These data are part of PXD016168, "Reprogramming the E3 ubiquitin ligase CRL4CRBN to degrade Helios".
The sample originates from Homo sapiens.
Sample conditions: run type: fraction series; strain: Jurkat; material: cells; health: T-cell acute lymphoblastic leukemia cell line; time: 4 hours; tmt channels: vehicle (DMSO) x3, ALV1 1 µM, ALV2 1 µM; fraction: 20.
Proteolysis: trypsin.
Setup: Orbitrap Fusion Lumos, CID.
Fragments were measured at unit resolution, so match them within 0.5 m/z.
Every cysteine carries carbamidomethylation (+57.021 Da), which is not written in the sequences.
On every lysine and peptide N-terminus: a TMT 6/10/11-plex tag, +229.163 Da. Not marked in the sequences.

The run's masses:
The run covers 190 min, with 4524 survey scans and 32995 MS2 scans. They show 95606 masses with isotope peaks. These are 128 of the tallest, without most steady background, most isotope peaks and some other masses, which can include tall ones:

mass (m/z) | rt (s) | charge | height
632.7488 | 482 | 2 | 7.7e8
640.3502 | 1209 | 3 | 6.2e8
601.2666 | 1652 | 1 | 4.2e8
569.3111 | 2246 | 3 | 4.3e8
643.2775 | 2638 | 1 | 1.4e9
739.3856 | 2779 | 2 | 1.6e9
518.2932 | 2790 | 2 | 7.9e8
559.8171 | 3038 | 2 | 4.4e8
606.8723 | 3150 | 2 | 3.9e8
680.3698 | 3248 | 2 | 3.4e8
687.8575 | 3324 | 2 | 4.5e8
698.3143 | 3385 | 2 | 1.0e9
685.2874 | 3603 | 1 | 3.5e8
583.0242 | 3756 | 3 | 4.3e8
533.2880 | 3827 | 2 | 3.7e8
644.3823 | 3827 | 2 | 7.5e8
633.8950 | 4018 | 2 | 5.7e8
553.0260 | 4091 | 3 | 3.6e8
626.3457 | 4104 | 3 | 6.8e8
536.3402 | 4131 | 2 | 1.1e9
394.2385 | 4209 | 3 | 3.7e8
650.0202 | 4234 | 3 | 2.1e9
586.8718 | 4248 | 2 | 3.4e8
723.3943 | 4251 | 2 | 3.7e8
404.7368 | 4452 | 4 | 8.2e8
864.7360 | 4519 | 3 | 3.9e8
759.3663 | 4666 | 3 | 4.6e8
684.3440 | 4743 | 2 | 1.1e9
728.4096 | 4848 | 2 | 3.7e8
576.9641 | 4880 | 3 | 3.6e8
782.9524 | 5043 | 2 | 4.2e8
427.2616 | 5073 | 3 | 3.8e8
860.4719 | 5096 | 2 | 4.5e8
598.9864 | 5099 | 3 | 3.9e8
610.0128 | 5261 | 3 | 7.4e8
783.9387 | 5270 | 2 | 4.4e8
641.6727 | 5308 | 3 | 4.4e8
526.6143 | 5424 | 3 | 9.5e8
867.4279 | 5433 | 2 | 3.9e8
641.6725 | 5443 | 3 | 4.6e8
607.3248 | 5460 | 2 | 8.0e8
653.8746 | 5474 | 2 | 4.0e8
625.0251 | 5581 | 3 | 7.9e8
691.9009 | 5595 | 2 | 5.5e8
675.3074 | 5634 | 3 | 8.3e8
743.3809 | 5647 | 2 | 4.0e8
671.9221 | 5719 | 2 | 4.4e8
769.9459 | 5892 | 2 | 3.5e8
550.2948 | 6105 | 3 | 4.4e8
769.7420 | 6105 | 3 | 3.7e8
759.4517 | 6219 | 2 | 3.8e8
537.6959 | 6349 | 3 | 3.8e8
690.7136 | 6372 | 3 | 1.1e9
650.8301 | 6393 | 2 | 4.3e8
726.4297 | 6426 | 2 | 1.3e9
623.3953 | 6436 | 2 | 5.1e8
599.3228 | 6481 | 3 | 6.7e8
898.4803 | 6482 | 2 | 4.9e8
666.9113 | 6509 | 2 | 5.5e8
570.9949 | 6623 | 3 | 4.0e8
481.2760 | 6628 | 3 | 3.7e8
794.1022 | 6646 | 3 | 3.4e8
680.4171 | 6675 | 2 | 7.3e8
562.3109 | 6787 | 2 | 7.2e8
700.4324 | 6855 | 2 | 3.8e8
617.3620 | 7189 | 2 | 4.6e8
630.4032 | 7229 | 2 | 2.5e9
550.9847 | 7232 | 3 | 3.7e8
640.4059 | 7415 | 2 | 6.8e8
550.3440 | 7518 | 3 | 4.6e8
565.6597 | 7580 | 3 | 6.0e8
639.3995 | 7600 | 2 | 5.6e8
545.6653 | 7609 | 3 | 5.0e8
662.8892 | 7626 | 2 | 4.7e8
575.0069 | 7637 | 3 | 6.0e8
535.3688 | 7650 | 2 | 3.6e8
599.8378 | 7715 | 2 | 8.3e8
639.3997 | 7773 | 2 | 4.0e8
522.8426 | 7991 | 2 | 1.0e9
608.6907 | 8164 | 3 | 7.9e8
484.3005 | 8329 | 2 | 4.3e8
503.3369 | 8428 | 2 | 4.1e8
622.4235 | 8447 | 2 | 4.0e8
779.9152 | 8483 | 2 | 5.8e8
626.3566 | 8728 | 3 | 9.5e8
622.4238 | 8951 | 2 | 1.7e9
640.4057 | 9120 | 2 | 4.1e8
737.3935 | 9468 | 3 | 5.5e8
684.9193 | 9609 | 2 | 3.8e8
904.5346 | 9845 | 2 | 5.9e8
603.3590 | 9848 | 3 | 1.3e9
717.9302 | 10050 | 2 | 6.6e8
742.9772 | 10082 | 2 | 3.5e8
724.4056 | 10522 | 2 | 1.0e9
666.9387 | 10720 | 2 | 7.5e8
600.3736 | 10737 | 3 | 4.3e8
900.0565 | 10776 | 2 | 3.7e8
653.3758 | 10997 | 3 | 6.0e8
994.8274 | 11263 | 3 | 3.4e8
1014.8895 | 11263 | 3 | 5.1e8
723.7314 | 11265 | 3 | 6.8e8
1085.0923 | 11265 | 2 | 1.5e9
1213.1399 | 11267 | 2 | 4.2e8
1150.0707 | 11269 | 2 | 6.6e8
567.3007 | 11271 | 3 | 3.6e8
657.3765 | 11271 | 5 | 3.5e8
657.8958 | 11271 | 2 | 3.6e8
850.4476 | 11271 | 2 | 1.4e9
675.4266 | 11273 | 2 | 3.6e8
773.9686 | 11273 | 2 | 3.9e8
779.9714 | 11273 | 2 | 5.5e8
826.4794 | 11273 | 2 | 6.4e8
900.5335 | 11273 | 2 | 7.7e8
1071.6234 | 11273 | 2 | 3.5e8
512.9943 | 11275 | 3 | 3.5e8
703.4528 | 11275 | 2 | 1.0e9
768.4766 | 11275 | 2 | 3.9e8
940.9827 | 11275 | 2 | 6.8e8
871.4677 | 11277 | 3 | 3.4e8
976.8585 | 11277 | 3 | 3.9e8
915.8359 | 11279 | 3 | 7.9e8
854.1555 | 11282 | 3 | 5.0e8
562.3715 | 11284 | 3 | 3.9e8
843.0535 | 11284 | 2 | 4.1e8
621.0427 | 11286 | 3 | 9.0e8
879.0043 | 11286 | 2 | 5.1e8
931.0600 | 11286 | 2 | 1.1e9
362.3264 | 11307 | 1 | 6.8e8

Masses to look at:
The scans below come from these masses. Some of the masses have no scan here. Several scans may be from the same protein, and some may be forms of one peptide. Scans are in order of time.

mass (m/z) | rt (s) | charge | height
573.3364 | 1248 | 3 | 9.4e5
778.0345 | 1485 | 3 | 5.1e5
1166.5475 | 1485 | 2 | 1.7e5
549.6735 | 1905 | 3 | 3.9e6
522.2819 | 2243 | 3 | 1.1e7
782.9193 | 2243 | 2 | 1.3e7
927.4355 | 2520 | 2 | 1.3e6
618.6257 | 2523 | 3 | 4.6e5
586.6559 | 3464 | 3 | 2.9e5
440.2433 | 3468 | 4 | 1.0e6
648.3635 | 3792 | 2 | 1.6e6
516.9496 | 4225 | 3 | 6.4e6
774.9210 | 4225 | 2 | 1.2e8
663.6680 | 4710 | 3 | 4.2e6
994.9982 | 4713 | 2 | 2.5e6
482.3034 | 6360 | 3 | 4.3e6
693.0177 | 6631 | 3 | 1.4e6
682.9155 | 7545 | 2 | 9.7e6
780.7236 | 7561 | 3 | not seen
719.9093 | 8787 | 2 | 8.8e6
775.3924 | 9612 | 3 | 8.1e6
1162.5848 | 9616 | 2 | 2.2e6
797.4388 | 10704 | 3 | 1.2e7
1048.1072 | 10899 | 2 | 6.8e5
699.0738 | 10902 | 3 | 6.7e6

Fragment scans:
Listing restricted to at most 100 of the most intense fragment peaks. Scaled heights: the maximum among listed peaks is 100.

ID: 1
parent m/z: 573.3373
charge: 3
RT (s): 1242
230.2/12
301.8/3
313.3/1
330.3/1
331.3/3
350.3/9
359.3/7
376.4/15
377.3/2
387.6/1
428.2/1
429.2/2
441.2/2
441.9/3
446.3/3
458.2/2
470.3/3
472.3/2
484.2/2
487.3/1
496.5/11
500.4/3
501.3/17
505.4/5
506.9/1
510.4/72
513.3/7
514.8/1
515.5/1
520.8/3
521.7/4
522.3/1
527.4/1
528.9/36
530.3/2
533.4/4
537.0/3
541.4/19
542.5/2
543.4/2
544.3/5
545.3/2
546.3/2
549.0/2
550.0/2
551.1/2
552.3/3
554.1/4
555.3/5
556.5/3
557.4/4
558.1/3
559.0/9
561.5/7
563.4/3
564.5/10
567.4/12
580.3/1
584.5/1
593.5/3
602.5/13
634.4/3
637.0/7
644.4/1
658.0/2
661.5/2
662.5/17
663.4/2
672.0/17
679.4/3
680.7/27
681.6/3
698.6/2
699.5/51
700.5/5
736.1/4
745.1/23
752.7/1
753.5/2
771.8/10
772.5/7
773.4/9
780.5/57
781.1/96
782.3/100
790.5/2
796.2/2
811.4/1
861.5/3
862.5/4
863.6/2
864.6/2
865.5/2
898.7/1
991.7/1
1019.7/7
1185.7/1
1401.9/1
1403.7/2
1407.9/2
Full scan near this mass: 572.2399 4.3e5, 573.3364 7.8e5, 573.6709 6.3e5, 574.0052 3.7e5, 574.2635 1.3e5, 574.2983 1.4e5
Fragment matches:
  301.8 y3++
  331.3 a1+
  350.3 y4++
  376.4 y1+
  377.3 y1+ M+1
  446.3 b2+
  501.3 b5-H2O++
  510.4 b5++
  528.9 y5++
  533.4 b3+
  559.0 b6++
  567.4 precursor-H2O+++
  593.5 y6++
  602.5 y3+
  637.0 y7++
  662.5 b4+
  663.4 b4+ M+1
  680.7 y8++
  699.5 y4+
  700.5 y4+ M+1
  1019.7 b5+
Match: ESSEKPPEK [0.99]

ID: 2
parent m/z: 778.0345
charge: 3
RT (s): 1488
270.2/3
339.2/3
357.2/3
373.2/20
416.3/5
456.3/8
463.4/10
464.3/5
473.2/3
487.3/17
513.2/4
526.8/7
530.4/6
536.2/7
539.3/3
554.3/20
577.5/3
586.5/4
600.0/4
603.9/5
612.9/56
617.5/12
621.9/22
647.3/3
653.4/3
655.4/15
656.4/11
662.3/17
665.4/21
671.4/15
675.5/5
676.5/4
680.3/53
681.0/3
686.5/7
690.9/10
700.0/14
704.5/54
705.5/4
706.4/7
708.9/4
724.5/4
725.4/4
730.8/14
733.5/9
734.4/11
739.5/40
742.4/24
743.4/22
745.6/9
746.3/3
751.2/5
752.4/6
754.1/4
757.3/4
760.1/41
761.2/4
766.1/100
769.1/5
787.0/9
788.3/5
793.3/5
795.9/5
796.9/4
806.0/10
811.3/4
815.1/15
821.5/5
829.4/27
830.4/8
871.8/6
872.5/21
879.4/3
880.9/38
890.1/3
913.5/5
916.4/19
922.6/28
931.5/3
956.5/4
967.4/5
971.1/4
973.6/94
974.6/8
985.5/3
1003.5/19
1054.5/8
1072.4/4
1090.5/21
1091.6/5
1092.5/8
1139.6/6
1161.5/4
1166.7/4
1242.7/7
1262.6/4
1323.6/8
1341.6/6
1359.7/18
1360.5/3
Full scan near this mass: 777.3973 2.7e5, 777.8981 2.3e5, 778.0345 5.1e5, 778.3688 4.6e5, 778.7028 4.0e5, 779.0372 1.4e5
Fragment matches:
  373.2 y3+
  456.3 y4-H3PO4+
  487.3 b8++
  530.4 b3+
  554.3 y4+
  586.5 b10++
  612.9 b11-H2O++
  617.5 b4+
  621.9 b11++
  655.4 y5+
  665.4 b12++
  671.4 y13-H2O++
  680.3 y13++
  686.5 b5-H2O+
  700.0 b13-H2O++
  704.5 b5+
  705.5 b5+ M+1
  708.9 b13++
  730.8 y14++
  742.4 y6+
  745.6 precursor-H3PO4+++
  766.1 y16-H3PO4++ or y15++
  787.0 b15-H2O++
  795.9 b15++
  806.0 y16-H2O++
  815.1 y16++
  829.4 y7+
  830.4 y7+ M+1
  872.5 b7+
  880.9 b17-H2O++
  890.1 b17++
  916.4 y8+
  973.6 b8+
  974.6 b8+ M+1
  985.5 y9-H2O+
  1003.5 y9+
  1090.5 y10+
  1091.6 y10+ M+1
  1161.5 y11+
  1242.7 b11+
  1262.6 y12+
  1341.6 y13-H2O+
  1359.7 y13+
  1360.5 y13+ M+1
Match: SNVSSPATPTASSSSSTT(ph)PTR [0.85]; else SNVSSPATPTASSSSS(ph)TTPTR [0.05]

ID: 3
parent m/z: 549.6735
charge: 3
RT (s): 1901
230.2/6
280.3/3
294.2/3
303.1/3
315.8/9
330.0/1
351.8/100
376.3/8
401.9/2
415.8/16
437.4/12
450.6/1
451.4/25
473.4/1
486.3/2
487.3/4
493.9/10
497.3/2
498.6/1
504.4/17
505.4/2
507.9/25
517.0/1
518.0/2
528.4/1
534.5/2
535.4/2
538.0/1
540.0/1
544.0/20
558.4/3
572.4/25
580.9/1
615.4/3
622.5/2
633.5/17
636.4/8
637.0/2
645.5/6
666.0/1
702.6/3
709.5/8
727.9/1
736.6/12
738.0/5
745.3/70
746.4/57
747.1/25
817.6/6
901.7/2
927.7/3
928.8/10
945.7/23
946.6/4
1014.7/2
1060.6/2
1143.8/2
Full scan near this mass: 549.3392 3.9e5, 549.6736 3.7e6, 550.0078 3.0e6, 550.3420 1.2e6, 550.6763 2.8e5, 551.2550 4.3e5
Fragment matches:
  294.2 b1++
  351.8 b2++
  376.3 y1+
  415.8 b3++
  451.4 b4++
  487.3 y2-NH3+
  504.4 y2+
  505.4 y2+ M+1
  507.9 b5++
  544.0 precursor-H2O+++
  572.4 b6++
  615.4 y3-H2O+
  633.5 y3+
  636.4 b7++
  702.6 b2+
  817.6 y5+
  927.7 y6-H2O+
  945.7 y6+
  946.6 y6+ M+1
  1014.7 b5+
  1060.6 y7+
  1143.8 b6+
Match: KDQALEQK [0.99]

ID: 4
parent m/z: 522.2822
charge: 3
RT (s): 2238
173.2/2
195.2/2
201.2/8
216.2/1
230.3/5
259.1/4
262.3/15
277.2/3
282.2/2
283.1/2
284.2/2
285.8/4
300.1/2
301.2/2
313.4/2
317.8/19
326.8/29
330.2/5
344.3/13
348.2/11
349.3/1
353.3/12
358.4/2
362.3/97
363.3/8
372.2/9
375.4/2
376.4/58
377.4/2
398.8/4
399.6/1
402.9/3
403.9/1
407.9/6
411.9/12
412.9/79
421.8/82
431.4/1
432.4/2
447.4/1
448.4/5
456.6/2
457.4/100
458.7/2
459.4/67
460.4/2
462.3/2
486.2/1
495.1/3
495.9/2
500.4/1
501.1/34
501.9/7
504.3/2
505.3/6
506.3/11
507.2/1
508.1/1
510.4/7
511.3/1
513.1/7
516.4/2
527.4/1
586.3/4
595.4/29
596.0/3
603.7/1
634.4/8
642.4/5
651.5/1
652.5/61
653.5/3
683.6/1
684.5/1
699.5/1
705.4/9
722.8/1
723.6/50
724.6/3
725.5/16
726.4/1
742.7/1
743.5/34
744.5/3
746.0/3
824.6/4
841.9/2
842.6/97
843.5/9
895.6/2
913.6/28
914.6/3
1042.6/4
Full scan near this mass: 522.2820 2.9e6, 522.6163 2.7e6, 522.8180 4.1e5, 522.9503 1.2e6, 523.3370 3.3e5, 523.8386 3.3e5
Fragment matches:
  262.3 y2++
  326.8 y3++
  358.4 y1-H2O+
  362.3 y4++
  372.2 b5++
  376.4 y1+
  377.4 y1+ M+1
  402.9 y5-H2O++
  411.9 y5++
  412.9 b6-H2O++
  421.8 b6++
  448.4 b7-H2O++
  457.4 b7++
  586.3 b9-H2O++
  595.4 b9++
  634.4 y3-H2O+
  642.4 b4+
  652.5 y3+
  653.5 y3+ M+1
  705.4 y4-H2O+
  723.6 y4+
  724.6 y4+ M+1
  725.5 b5-H2O+
  726.4 b5-H2O+ M+1
  743.5 b5+
  744.5 b5+ M+1
  824.6 b6-H2O+
  842.6 b6+
  843.5 b6+ M+1
  895.6 b7-H2O+
  913.6 b7+
  914.6 b7+ M+1
  1042.6 b8+
Match: APEDTVAEM(ox)K [0.99]

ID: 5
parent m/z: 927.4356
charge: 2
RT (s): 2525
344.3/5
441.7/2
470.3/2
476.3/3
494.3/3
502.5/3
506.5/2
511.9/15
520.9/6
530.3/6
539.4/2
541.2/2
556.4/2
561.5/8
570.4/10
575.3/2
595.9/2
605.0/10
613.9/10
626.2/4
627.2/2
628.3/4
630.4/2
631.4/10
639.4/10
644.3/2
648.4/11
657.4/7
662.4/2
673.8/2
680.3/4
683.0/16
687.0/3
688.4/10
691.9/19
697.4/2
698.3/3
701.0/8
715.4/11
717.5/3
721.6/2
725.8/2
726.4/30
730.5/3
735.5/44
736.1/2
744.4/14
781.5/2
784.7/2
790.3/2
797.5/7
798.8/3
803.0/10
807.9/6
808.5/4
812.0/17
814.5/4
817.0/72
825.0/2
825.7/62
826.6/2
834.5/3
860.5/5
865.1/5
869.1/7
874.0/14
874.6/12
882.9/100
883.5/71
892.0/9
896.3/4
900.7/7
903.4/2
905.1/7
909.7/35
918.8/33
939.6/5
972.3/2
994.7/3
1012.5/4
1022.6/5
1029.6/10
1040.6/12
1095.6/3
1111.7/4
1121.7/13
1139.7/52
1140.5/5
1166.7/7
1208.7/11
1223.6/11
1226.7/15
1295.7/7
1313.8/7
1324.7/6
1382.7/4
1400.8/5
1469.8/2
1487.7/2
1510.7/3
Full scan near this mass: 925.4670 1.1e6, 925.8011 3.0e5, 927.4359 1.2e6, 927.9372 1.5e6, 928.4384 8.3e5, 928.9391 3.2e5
Fragment matches:
  344.3 b1+
  502.5 a2+
  530.3 b2+
  541.2 y5+
  570.4 b9++
  613.9 b10++
  628.3 y6+
  631.4 b3+
  688.4 b4+
  697.4 y7-H2O+
  698.3 y7-NH3+
  715.4 y7+
  744.4 b13++
  808.5 b5-NH3+
  814.5 y8+
  825.7 b5+
  826.6 b5+ M+1
  882.9 b15++
  918.8 precursor-H2O++
  939.6 b7+
  1022.6 b8-H2O+
  1029.6 y11+
  1040.6 b8+
  1121.7 b9-H2O+
  1139.7 b9+
  1140.5 b9+ M+1
  1166.7 y12+
  1208.7 b10-H2O+
  1223.6 y13+
  1226.7 b10+
  1295.7 b11-H2O+
  1313.8 b11+
  1324.7 y14+
  1382.7 b12-H2O+
  1400.8 b12+
  1469.8 b13-H2O+
  1487.7 b13+
  1510.7 y15+
Match: NWTGHGGTVSSSSYNA [0.99]

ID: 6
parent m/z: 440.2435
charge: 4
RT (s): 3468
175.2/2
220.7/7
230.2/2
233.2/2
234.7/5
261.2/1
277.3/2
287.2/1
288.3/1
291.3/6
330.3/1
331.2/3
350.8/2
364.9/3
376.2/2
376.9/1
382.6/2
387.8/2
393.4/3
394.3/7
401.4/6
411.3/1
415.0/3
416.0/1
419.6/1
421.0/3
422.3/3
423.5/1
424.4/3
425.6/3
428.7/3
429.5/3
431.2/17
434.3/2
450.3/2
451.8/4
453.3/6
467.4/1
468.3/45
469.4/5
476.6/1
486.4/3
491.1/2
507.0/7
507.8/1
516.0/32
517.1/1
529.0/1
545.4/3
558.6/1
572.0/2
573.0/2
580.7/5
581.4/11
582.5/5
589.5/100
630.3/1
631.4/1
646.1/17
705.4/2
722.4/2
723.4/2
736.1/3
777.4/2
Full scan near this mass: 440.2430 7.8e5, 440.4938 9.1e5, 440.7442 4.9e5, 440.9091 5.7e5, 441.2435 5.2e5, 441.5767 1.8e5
Fragment matches:
  331.2 b1+
  394.3 y6++
  401.4 y3+
  431.2 y10+++
  450.3 b2-H2O+
  451.8 y7++
  468.3 b2+
  469.4 b2+ M+1
  486.4 b6++
  516.0 y8++
  581.4 b3+
  582.5 b3+ M+1
  589.5 y9++
  646.1 y10++
  736.1 b10++
Match: THIFQDRDDLIR [0.99]

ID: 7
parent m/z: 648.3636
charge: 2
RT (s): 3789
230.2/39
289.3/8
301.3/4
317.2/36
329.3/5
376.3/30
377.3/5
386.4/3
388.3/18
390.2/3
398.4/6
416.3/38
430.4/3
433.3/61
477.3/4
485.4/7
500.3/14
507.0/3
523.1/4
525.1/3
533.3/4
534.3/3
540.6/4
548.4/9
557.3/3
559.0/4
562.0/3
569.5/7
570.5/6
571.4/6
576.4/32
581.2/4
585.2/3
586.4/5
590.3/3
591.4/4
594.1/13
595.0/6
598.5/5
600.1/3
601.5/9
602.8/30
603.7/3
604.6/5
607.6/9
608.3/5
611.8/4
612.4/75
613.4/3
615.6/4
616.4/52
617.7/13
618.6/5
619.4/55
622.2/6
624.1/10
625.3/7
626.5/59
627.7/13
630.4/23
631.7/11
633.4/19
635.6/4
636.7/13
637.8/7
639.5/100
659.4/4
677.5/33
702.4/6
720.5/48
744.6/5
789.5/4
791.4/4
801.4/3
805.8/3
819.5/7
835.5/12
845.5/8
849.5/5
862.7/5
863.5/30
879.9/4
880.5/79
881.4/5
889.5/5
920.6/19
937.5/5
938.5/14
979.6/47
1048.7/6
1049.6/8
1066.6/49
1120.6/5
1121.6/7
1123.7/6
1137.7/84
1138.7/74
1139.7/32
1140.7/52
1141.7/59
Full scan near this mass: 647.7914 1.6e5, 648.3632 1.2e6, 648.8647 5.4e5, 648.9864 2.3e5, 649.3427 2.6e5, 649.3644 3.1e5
Fragment matches:
  289.3 a1+
  317.2 b1+
  376.3 y1+
  377.3 y1+ M+1
  388.3 a2+
  398.4 b2-H2O+
  416.3 b2+
  433.3 y2+
  548.4 a3+
  576.4 b3+
  601.5 y3-H2O+
  619.4 y3+
  639.5 precursor-H2O++
  659.4 b4-H2O+
  677.5 b4+
  702.4 y4-H2O+
  720.5 y4+
  835.5 a5+
  845.5 b5-H2O+
  863.5 b5+
  880.5 y5+
  881.4 y5+ M+1
  920.6 b6+
  979.6 y6+
Match: SVCTWGK [0.99]

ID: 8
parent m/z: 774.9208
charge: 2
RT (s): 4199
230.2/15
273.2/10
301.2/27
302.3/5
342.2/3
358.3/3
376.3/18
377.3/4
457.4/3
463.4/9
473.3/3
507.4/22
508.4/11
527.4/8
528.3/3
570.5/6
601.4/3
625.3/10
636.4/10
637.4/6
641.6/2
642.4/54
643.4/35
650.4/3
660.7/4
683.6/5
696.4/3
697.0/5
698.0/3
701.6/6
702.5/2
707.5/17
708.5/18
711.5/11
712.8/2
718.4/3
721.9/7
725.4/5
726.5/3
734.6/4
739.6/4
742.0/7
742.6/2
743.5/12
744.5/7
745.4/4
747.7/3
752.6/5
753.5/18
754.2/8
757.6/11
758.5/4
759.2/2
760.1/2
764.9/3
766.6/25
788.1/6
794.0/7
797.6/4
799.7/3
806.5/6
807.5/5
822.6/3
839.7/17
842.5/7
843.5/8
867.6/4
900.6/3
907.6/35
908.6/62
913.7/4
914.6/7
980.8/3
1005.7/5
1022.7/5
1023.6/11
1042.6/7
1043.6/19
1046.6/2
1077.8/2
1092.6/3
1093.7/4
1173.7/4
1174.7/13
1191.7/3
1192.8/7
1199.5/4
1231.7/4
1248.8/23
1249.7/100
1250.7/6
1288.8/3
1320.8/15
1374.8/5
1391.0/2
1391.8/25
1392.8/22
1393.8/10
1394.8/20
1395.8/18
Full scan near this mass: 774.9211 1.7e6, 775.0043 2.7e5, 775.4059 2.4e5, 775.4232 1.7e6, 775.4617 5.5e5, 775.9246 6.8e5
Compared with scan 4, this peptide measures about 16.00 Da lighter. The peaks in common include scan 4's b4+, b5+, b6+, b7+, b8+ and y1+. Moved by the same mass: that scan's y3+ to 636.4, y4+ to 707.5.
Fragment matches:
  273.2 a1+
  301.2 b1+
  376.3 y1+
  377.3 y1+ M+1
  507.4 y2+
  527.4 b3+
  528.3 b3+ M+1
  636.4 y3+
  642.4 b4+
  707.5 y4+
  725.4 b5-H2O+
  726.5 b5-H2O+ M+1
  743.5 b5+
  744.5 b5+ M+1
  806.5 y5+
  842.5 b6+
  907.6 y6+
  913.7 b7+
  1005.7 y7-NH3+
  1022.7 y7+
  1042.6 b8+
  1173.7 b9+
  1231.7 y9-NH3+
  1248.8 y9+
Match: APEDTVAEMK [0.99]

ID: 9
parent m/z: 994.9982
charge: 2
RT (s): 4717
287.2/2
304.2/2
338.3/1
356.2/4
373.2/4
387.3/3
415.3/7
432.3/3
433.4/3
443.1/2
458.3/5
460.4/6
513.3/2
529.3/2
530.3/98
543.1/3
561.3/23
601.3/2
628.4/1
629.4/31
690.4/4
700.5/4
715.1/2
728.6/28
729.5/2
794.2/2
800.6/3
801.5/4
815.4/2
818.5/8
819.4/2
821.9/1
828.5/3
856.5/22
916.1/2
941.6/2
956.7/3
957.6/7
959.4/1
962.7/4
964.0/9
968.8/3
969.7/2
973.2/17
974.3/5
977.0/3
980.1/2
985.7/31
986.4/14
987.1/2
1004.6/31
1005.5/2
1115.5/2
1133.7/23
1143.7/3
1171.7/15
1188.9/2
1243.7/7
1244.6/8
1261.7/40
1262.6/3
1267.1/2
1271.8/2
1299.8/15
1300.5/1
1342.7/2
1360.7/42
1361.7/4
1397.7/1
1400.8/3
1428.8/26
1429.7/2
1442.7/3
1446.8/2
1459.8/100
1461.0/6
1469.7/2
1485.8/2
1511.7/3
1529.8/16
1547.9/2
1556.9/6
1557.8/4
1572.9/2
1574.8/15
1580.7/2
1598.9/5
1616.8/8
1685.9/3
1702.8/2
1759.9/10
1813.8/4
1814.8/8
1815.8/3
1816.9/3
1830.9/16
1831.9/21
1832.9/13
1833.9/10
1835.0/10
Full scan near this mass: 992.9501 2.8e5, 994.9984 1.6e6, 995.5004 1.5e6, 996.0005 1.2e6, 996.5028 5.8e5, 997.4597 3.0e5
Fragment matches:
  287.2 b1+
  356.2 y3-NH3+
  373.2 y3+
  387.3 a2+
  415.3 b2+
  460.4 y4+
  513.3 b3-NH3+
  530.3 b3+
  561.3 y5+
  629.4 b4+
  690.4 y6+
  700.5 a5+
  728.6 b5+
  729.5 b5+ M+1
  800.6 y7-H2O+
  801.5 y7-NH3+
  818.5 y7+
  819.4 y7+ M+1
  828.5 a6+
  856.5 b6+
  957.6 a7+
  1004.6 y8+
  1005.5 y8+ M+1
  1133.7 y9+
  1143.7 a8+
  1171.7 b8+
  1243.7 y10-H2O+
  1244.6 y10-NH3+
  1261.7 y10+
  1262.6 y10+ M+1
  1299.8 b9+
  1342.7 y11-H2O+
  1360.7 y11+
  1361.7 y11+ M+1
  1400.8 a10+
  1428.8 b10+
  1429.7 b10+ M+1
  1459.8 y12+
  1461.0 y12+ M+1
  1511.7 b11-H2O+
  1529.8 b11+
  1556.9 y13-H2O+
  1574.8 y13+
  1598.9 b12-H2O+
  1616.8 b12+
  1702.8 y14+
  1814.8 b14+
  1815.8 b14+ M+1
Match: GQDVVQEWQETSPTR [0.99]

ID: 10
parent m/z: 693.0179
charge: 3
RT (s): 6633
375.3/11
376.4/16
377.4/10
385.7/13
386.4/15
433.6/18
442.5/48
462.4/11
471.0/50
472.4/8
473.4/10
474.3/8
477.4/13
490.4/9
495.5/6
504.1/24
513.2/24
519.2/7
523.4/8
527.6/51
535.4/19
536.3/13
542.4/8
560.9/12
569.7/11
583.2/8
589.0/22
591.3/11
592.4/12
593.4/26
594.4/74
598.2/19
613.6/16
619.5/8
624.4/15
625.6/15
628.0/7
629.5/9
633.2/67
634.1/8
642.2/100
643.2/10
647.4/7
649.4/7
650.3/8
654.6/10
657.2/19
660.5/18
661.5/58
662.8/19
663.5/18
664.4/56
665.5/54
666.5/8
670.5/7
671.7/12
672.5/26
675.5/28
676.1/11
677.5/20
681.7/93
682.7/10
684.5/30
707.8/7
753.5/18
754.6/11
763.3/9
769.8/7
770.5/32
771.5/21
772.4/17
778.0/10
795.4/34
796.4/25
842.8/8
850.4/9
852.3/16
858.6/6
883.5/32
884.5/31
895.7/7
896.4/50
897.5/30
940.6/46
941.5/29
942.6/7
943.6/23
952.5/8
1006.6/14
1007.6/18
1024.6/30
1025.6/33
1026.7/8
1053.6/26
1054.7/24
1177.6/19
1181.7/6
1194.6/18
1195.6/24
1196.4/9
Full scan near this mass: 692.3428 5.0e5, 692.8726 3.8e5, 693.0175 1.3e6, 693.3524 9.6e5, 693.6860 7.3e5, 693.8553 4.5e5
Fragment matches:
  375.3 y3+
  386.4 a2+
  527.6 b8++
  535.4 y4+
  542.4 b3+
  591.3 b9++
  642.2 b10++
  647.4 y5-NH3+
  654.6 y11++
  664.4 y5+
  770.5 b5+
  771.5 b5+ M+1
  795.4 y6+
  883.5 b6+
  895.7 b14++
  896.4 y7+
  897.5 y7+ M+1
  940.6 b7+
  941.5 b7+ M+1
  1024.6 y8+
  1053.6 b8+
  1181.7 b9+
  1194.6 y10+
Match: PSQNNIGIQTMECSLR [0.99]

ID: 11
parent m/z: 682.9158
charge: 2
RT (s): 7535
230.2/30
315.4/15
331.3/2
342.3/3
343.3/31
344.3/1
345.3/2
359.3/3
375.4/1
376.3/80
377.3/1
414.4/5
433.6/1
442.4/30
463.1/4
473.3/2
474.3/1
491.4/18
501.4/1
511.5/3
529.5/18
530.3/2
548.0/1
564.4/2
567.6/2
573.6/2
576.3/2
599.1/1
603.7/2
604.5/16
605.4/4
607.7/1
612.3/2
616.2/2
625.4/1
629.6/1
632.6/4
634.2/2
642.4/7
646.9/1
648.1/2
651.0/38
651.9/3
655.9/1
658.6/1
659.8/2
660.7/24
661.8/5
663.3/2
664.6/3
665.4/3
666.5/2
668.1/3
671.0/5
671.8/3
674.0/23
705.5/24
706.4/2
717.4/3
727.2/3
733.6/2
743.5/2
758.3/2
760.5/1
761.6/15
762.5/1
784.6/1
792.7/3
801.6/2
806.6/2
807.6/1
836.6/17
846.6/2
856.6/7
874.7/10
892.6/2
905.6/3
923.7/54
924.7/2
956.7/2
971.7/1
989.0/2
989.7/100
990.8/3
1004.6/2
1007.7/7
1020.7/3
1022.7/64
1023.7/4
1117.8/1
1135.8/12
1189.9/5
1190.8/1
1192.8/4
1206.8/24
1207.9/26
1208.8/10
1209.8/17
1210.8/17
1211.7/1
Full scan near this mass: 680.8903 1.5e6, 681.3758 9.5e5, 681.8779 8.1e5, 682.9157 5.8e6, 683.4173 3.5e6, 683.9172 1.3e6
Fragment matches:
  315.4 a1+
  343.3 b1+
  359.3 y1-NH3+
  376.3 y1+
  377.3 y1+ M+1
  414.4 a2+
  442.4 b2+
  491.4 y2+
  511.5 b3-H2O+
  529.5 b3+
  530.3 b3+ M+1
  604.5 y3+
  605.4 y3+ M+1
  632.6 a4+
  642.4 b4-H2O+
  660.7 b4+
  661.8 b4+ M+1
  674.0 precursor-H2O++
  705.5 y4+
  706.4 y4+ M+1
  733.6 a5+
  743.5 b5-H2O+
  761.6 b5+
  762.5 b5+ M+1
  836.6 y5+
  846.6 a6+
  856.6 b6-H2O+
  874.7 b6+
  905.6 y6-H2O+
  923.7 y6+
  924.7 y6+ M+1
  989.7 b7+
  990.8 b7+ M+1
  1022.7 y7+
  1023.7 y7+ M+1
Match: IVSMTLDK [0.99]

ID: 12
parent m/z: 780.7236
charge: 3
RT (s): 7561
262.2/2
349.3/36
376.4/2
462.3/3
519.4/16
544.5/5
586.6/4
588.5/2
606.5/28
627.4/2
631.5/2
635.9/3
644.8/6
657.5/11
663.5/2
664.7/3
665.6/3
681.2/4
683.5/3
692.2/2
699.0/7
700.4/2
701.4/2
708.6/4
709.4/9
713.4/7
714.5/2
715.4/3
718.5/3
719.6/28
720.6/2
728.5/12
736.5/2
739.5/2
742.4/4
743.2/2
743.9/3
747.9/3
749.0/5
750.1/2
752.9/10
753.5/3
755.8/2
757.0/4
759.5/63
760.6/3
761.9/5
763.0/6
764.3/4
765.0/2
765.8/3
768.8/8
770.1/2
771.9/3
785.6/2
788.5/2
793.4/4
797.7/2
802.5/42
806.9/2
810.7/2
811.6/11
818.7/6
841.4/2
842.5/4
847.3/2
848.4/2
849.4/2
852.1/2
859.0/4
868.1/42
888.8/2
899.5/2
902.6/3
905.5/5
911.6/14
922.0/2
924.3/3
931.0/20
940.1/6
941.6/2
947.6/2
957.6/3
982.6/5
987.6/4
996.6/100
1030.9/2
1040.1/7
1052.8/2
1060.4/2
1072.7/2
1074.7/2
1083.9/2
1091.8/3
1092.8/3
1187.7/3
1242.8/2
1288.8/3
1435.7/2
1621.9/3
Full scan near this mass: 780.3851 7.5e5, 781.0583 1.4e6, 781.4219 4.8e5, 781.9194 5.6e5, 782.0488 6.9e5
Fragment matches:
  349.3 y3+
  462.3 y4+
  519.4 y5+
  544.5 b3+
  606.5 y6+
  635.9 b11-H2O++
  657.5 b4+
  709.4 b12-H2O++
  718.5 b12++
  719.6 y7+
  720.6 y7+ M+1
  728.5 b5+
  752.9 b13-H2O++
  761.9 b13++
  785.6 b6+
  802.5 b14-H2O++
  811.6 b14++
  818.7 y8+
  859.0 b15-H2O++
  868.1 b15++
  902.6 b16-H2O++
  905.5 y9+
  911.6 b16++
  931.0 b17-H2O++
  940.1 b17++
  957.6 b8+
  996.6 b18++
  1040.1 b19++
  1072.7 b9+
  1187.7 b10+
  1288.8 b11+
  1435.7 b12+
  1621.9 b14+
Match: NSLLAGGDDDTM(ox)SVISGISSR [0.99]

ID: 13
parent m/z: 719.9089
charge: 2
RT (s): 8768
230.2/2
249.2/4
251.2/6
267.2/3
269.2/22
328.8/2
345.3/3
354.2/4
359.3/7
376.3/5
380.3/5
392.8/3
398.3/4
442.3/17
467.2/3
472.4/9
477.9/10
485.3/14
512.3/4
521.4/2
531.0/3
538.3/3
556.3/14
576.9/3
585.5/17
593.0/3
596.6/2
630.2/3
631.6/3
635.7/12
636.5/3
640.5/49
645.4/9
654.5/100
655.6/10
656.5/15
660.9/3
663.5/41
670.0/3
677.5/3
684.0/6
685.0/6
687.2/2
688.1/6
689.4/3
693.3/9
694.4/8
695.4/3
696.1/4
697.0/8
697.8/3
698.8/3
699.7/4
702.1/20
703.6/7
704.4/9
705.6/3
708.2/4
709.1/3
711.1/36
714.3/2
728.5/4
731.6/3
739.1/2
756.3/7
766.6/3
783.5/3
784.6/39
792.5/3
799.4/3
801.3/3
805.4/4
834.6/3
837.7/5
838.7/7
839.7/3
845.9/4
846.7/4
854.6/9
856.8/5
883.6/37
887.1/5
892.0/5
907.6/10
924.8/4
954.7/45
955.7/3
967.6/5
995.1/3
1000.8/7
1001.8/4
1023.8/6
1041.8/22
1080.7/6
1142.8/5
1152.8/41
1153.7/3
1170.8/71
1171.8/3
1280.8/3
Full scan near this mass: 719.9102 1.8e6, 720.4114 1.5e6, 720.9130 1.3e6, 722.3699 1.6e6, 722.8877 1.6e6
Fragment matches:
  269.2 y2+
  359.3 b1+
  380.3 y3-H2O+
  398.3 y3+
  472.4 b2+
  485.3 y4+
  538.3 y5-H2O+
  556.3 y5+
  585.5 b3+
  654.5 b10++
  656.5 b4+
  711.1 precursor-H2O++
  766.6 b5-H2O+
  783.5 y7+
  784.6 b5+
  854.6 y8+
  883.6 b6+
  954.7 b7+
  955.7 b7+ M+1
  967.6 y9+
  1023.8 b8-H2O+
  1041.8 b8+
  1080.7 y10+
  1142.8 a9+
  1152.8 b9-H2O+
  1170.8 b9+
  1171.8 b9+ M+1
Match: EILAQVASEHL [0.99]

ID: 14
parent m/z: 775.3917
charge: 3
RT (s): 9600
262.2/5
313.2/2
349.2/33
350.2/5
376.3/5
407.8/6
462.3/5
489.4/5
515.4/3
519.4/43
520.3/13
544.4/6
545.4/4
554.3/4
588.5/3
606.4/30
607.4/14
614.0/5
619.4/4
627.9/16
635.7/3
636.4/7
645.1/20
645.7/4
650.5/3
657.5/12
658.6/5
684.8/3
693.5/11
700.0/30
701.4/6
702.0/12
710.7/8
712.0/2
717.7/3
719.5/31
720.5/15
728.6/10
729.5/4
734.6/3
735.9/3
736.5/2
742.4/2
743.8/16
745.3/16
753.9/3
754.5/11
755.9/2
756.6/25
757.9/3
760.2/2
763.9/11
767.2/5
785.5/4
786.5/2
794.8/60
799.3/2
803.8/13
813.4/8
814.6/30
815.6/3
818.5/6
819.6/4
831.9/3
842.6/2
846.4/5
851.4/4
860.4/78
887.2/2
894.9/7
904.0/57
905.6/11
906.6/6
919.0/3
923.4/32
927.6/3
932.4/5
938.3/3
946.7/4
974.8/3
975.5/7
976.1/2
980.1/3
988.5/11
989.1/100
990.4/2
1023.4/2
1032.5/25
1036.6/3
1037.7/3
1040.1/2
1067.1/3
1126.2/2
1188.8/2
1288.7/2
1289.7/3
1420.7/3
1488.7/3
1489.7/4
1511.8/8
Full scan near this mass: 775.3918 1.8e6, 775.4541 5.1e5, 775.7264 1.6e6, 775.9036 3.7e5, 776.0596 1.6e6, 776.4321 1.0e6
Against scan 12, the neutral mass is about 16.00 Da lighter. Shared peaks include scan 12's b11+, y3+, y4+, y5+, y6+, y7+, y8+ and y9+. Shifted by that mass, divided by the ion's charge: scan 12's b14++ to 803.8, b15++ to 860.4, b18++ to 988.5, b19++ to 1032.5.
Fragment matches:
  262.2 y2+
  349.2 y3+
  350.2 y3+ M+1
  462.3 y4+
  519.4 y5+
  520.3 y5+ M+1
  544.4 b3+
  588.5 y6-H2O+
  606.4 y6+
  607.4 y6+ M+1
  645.1 b11++
  657.5 b4+
  658.6 b4+ M+1
  719.5 y7+
  720.5 y7+ M+1
  728.6 b5+
  729.5 b5+ M+1
  785.5 b6+
  786.5 b6+ M+1
  794.8 b14-H2O++
  803.8 b14++
  814.6 a7+
  818.5 y8+
  842.6 b7+
  860.4 b15++
  905.6 y9+
  906.6 y9+ M+1
  988.5 b18++
  1032.5 b19++
  1036.6 y10+
  1288.7 b11+
  1488.7 b13-H2O+
  1489.7 b13-NH3+
Match: NSLLAGGDDDTMSVISGISSR [0.99]

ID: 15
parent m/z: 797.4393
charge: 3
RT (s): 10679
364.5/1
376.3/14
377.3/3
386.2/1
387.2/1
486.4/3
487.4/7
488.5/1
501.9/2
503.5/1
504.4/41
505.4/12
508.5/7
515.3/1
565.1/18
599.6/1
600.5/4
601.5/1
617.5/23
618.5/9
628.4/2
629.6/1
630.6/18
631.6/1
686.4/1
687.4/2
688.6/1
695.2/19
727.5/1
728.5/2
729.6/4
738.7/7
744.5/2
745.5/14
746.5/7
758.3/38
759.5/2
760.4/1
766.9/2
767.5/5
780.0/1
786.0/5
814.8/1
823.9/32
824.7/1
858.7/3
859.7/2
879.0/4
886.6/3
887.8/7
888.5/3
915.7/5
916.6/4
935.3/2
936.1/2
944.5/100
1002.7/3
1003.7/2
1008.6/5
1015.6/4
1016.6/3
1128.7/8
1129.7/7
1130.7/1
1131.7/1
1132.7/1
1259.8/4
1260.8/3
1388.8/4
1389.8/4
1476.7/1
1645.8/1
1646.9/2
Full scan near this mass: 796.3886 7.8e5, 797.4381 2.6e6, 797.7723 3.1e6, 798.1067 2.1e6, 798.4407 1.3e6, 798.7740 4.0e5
Fragment matches:
  376.3 y1+
  377.3 y1+ M+1
  486.4 y2-H2O+
  487.4 b2+
  488.5 b2+ M+1
  504.4 y2+
  505.4 y2+ M+1
  565.1 b8++
  617.5 y3+
  618.5 y3+ M+1
  630.6 b9++
  695.2 b10++
  729.6 b11-H2O++
  738.7 b11++
  745.5 y4+
  746.5 y4+ M+1
  758.3 b12-H2O++ or b5+
  766.9 b12++
  823.9 b13++
  858.7 y5+
  859.7 y5+ M+1
  886.6 b6+
  915.7 y6+
  1002.7 y7+
  1003.7 y7+ M+1
  1015.6 b7+
  1128.7 b8+
  1131.7 y8+
  1132.7 y8+ M+1
  1259.8 b9+
  1260.8 b9+ M+1
  1388.8 b10+
Match: EQLSAQELMESGLQIQK [0.99]

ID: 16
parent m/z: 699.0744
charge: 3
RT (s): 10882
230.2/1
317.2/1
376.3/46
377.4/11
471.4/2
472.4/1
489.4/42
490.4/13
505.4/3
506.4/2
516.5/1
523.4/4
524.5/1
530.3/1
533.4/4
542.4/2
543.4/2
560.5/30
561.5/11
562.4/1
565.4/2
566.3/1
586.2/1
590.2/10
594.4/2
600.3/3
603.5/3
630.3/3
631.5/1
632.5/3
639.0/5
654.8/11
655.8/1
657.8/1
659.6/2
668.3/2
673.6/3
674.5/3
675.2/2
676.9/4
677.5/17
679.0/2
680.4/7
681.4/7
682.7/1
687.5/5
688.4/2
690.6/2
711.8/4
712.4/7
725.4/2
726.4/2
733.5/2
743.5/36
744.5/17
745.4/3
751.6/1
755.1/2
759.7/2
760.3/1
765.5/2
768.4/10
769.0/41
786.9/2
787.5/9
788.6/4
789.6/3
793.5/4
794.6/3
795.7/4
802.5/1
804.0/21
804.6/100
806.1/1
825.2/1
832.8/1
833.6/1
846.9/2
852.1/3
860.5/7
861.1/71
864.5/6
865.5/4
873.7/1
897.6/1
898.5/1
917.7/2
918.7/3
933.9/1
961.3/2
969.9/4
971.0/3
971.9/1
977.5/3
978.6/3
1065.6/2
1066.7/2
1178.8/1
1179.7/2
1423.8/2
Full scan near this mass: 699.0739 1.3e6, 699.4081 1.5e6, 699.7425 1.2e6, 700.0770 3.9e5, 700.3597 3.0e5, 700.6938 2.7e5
Fragment matches:
  376.3 y1+
  377.4 y1+ M+1
  471.4 y2-H2O+
  489.4 y2+
  490.4 y2+ M+1
  533.4 b9++
  560.5 y3+
  561.5 y3+ M+1
  590.2 b10++
  630.3 b4+
  631.5 b4+ M+1
  654.8 b11++
  673.6 y4+
  676.9 y11++
  725.4 b5-H2O+
  733.5 y12++
  743.5 b5+
  744.5 b5+ M+1
  768.4 b13++
  804.0 b14++
  860.5 b15++
  917.7 y6+
  1178.8 b10+
Match: SPESLPGPALEDIAIK [0.99]

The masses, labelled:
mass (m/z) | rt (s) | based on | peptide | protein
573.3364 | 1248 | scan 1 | ESSEKPPEK | MAP1A
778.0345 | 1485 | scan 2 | SNVSSPATPTASSSSSTT(ph)PTR (site uncertain) | TP53BP1
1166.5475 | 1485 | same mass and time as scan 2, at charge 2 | SNVSSPATPTASSSSSTT(ph)PTR (site uncertain) | TP53BP1
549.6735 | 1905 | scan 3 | KDQALEQK | MAP1A
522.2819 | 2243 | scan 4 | APEDTVAEM(ox)K | MAP1A
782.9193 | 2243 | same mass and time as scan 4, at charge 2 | APEDTVAEM(ox)K | MAP1A
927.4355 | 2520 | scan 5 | NWTGHGGTVSSSSYNA | PGD
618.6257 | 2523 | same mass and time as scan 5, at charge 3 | NWTGHGGTVSSSSYNA | PGD
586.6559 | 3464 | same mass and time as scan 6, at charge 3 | THIFQDRDDLIR | FAN1
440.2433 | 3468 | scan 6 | THIFQDRDDLIR | FAN1
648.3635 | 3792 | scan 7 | SVCTWGK | FAN1
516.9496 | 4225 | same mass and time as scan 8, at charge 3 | APEDTVAEMK | MAP1A
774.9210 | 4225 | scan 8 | APEDTVAEMK | MAP1A
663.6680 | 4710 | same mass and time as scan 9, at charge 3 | GQDVVQEWQETSPTR | MAP1A
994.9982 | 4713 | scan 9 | GQDVVQEWQETSPTR | MAP1A
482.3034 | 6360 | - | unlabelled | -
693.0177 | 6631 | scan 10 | PSQNNIGIQTMECSLR | TP53BP1
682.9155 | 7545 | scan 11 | IVSMTLDK | STAG2 (or a close relative)
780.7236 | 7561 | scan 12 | NSLLAGGDDDTM(ox)SVISGISSR | STAG2
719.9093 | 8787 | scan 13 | EILAQVASEHL | HMG20B
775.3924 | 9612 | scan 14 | NSLLAGGDDDTMSVISGISSR | STAG2
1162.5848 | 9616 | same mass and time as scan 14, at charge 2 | NSLLAGGDDDTMSVISGISSR | STAG2
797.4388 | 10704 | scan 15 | EQLSAQELMESGLQIQK | TP53BP1
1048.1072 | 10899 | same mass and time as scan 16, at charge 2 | SPESLPGPALEDIAIK | MAP1A
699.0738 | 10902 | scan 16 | SPESLPGPALEDIAIK | MAP1A

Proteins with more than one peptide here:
- Scans 1, 3, 4, 8, 9 and 16: 5 peptides of Microtubule-associated protein 1A (MAP1A, P78559). These scans cover residues 365-373, 1326-1341, 1510-1519, 1547-1554 and 1643-1657 of its 2803 residues.
- Scans 2, 10 and 15: 3 peptides of TP53-binding protein 1 (TP53BP1, Q12888). These scans cover residues 277-293, 1147-1162 and 1631-1651 of its 1972 residues.
- Scans 6 and 7: 2 peptides of Fanconi-associated nuclease 1 (FAN1, Q9Y2M0). These scans cover residues 508-514 and 593-604 of its 1017 residues.
- Scans 11, 12 and 14: 2 peptides of Cohesin subunit SA-2 (STAG2, Q8N3U4). These scans cover residues 375-382 and 1046-1066 of its 1231 residues. 1 of the peptides could also come from a close relative.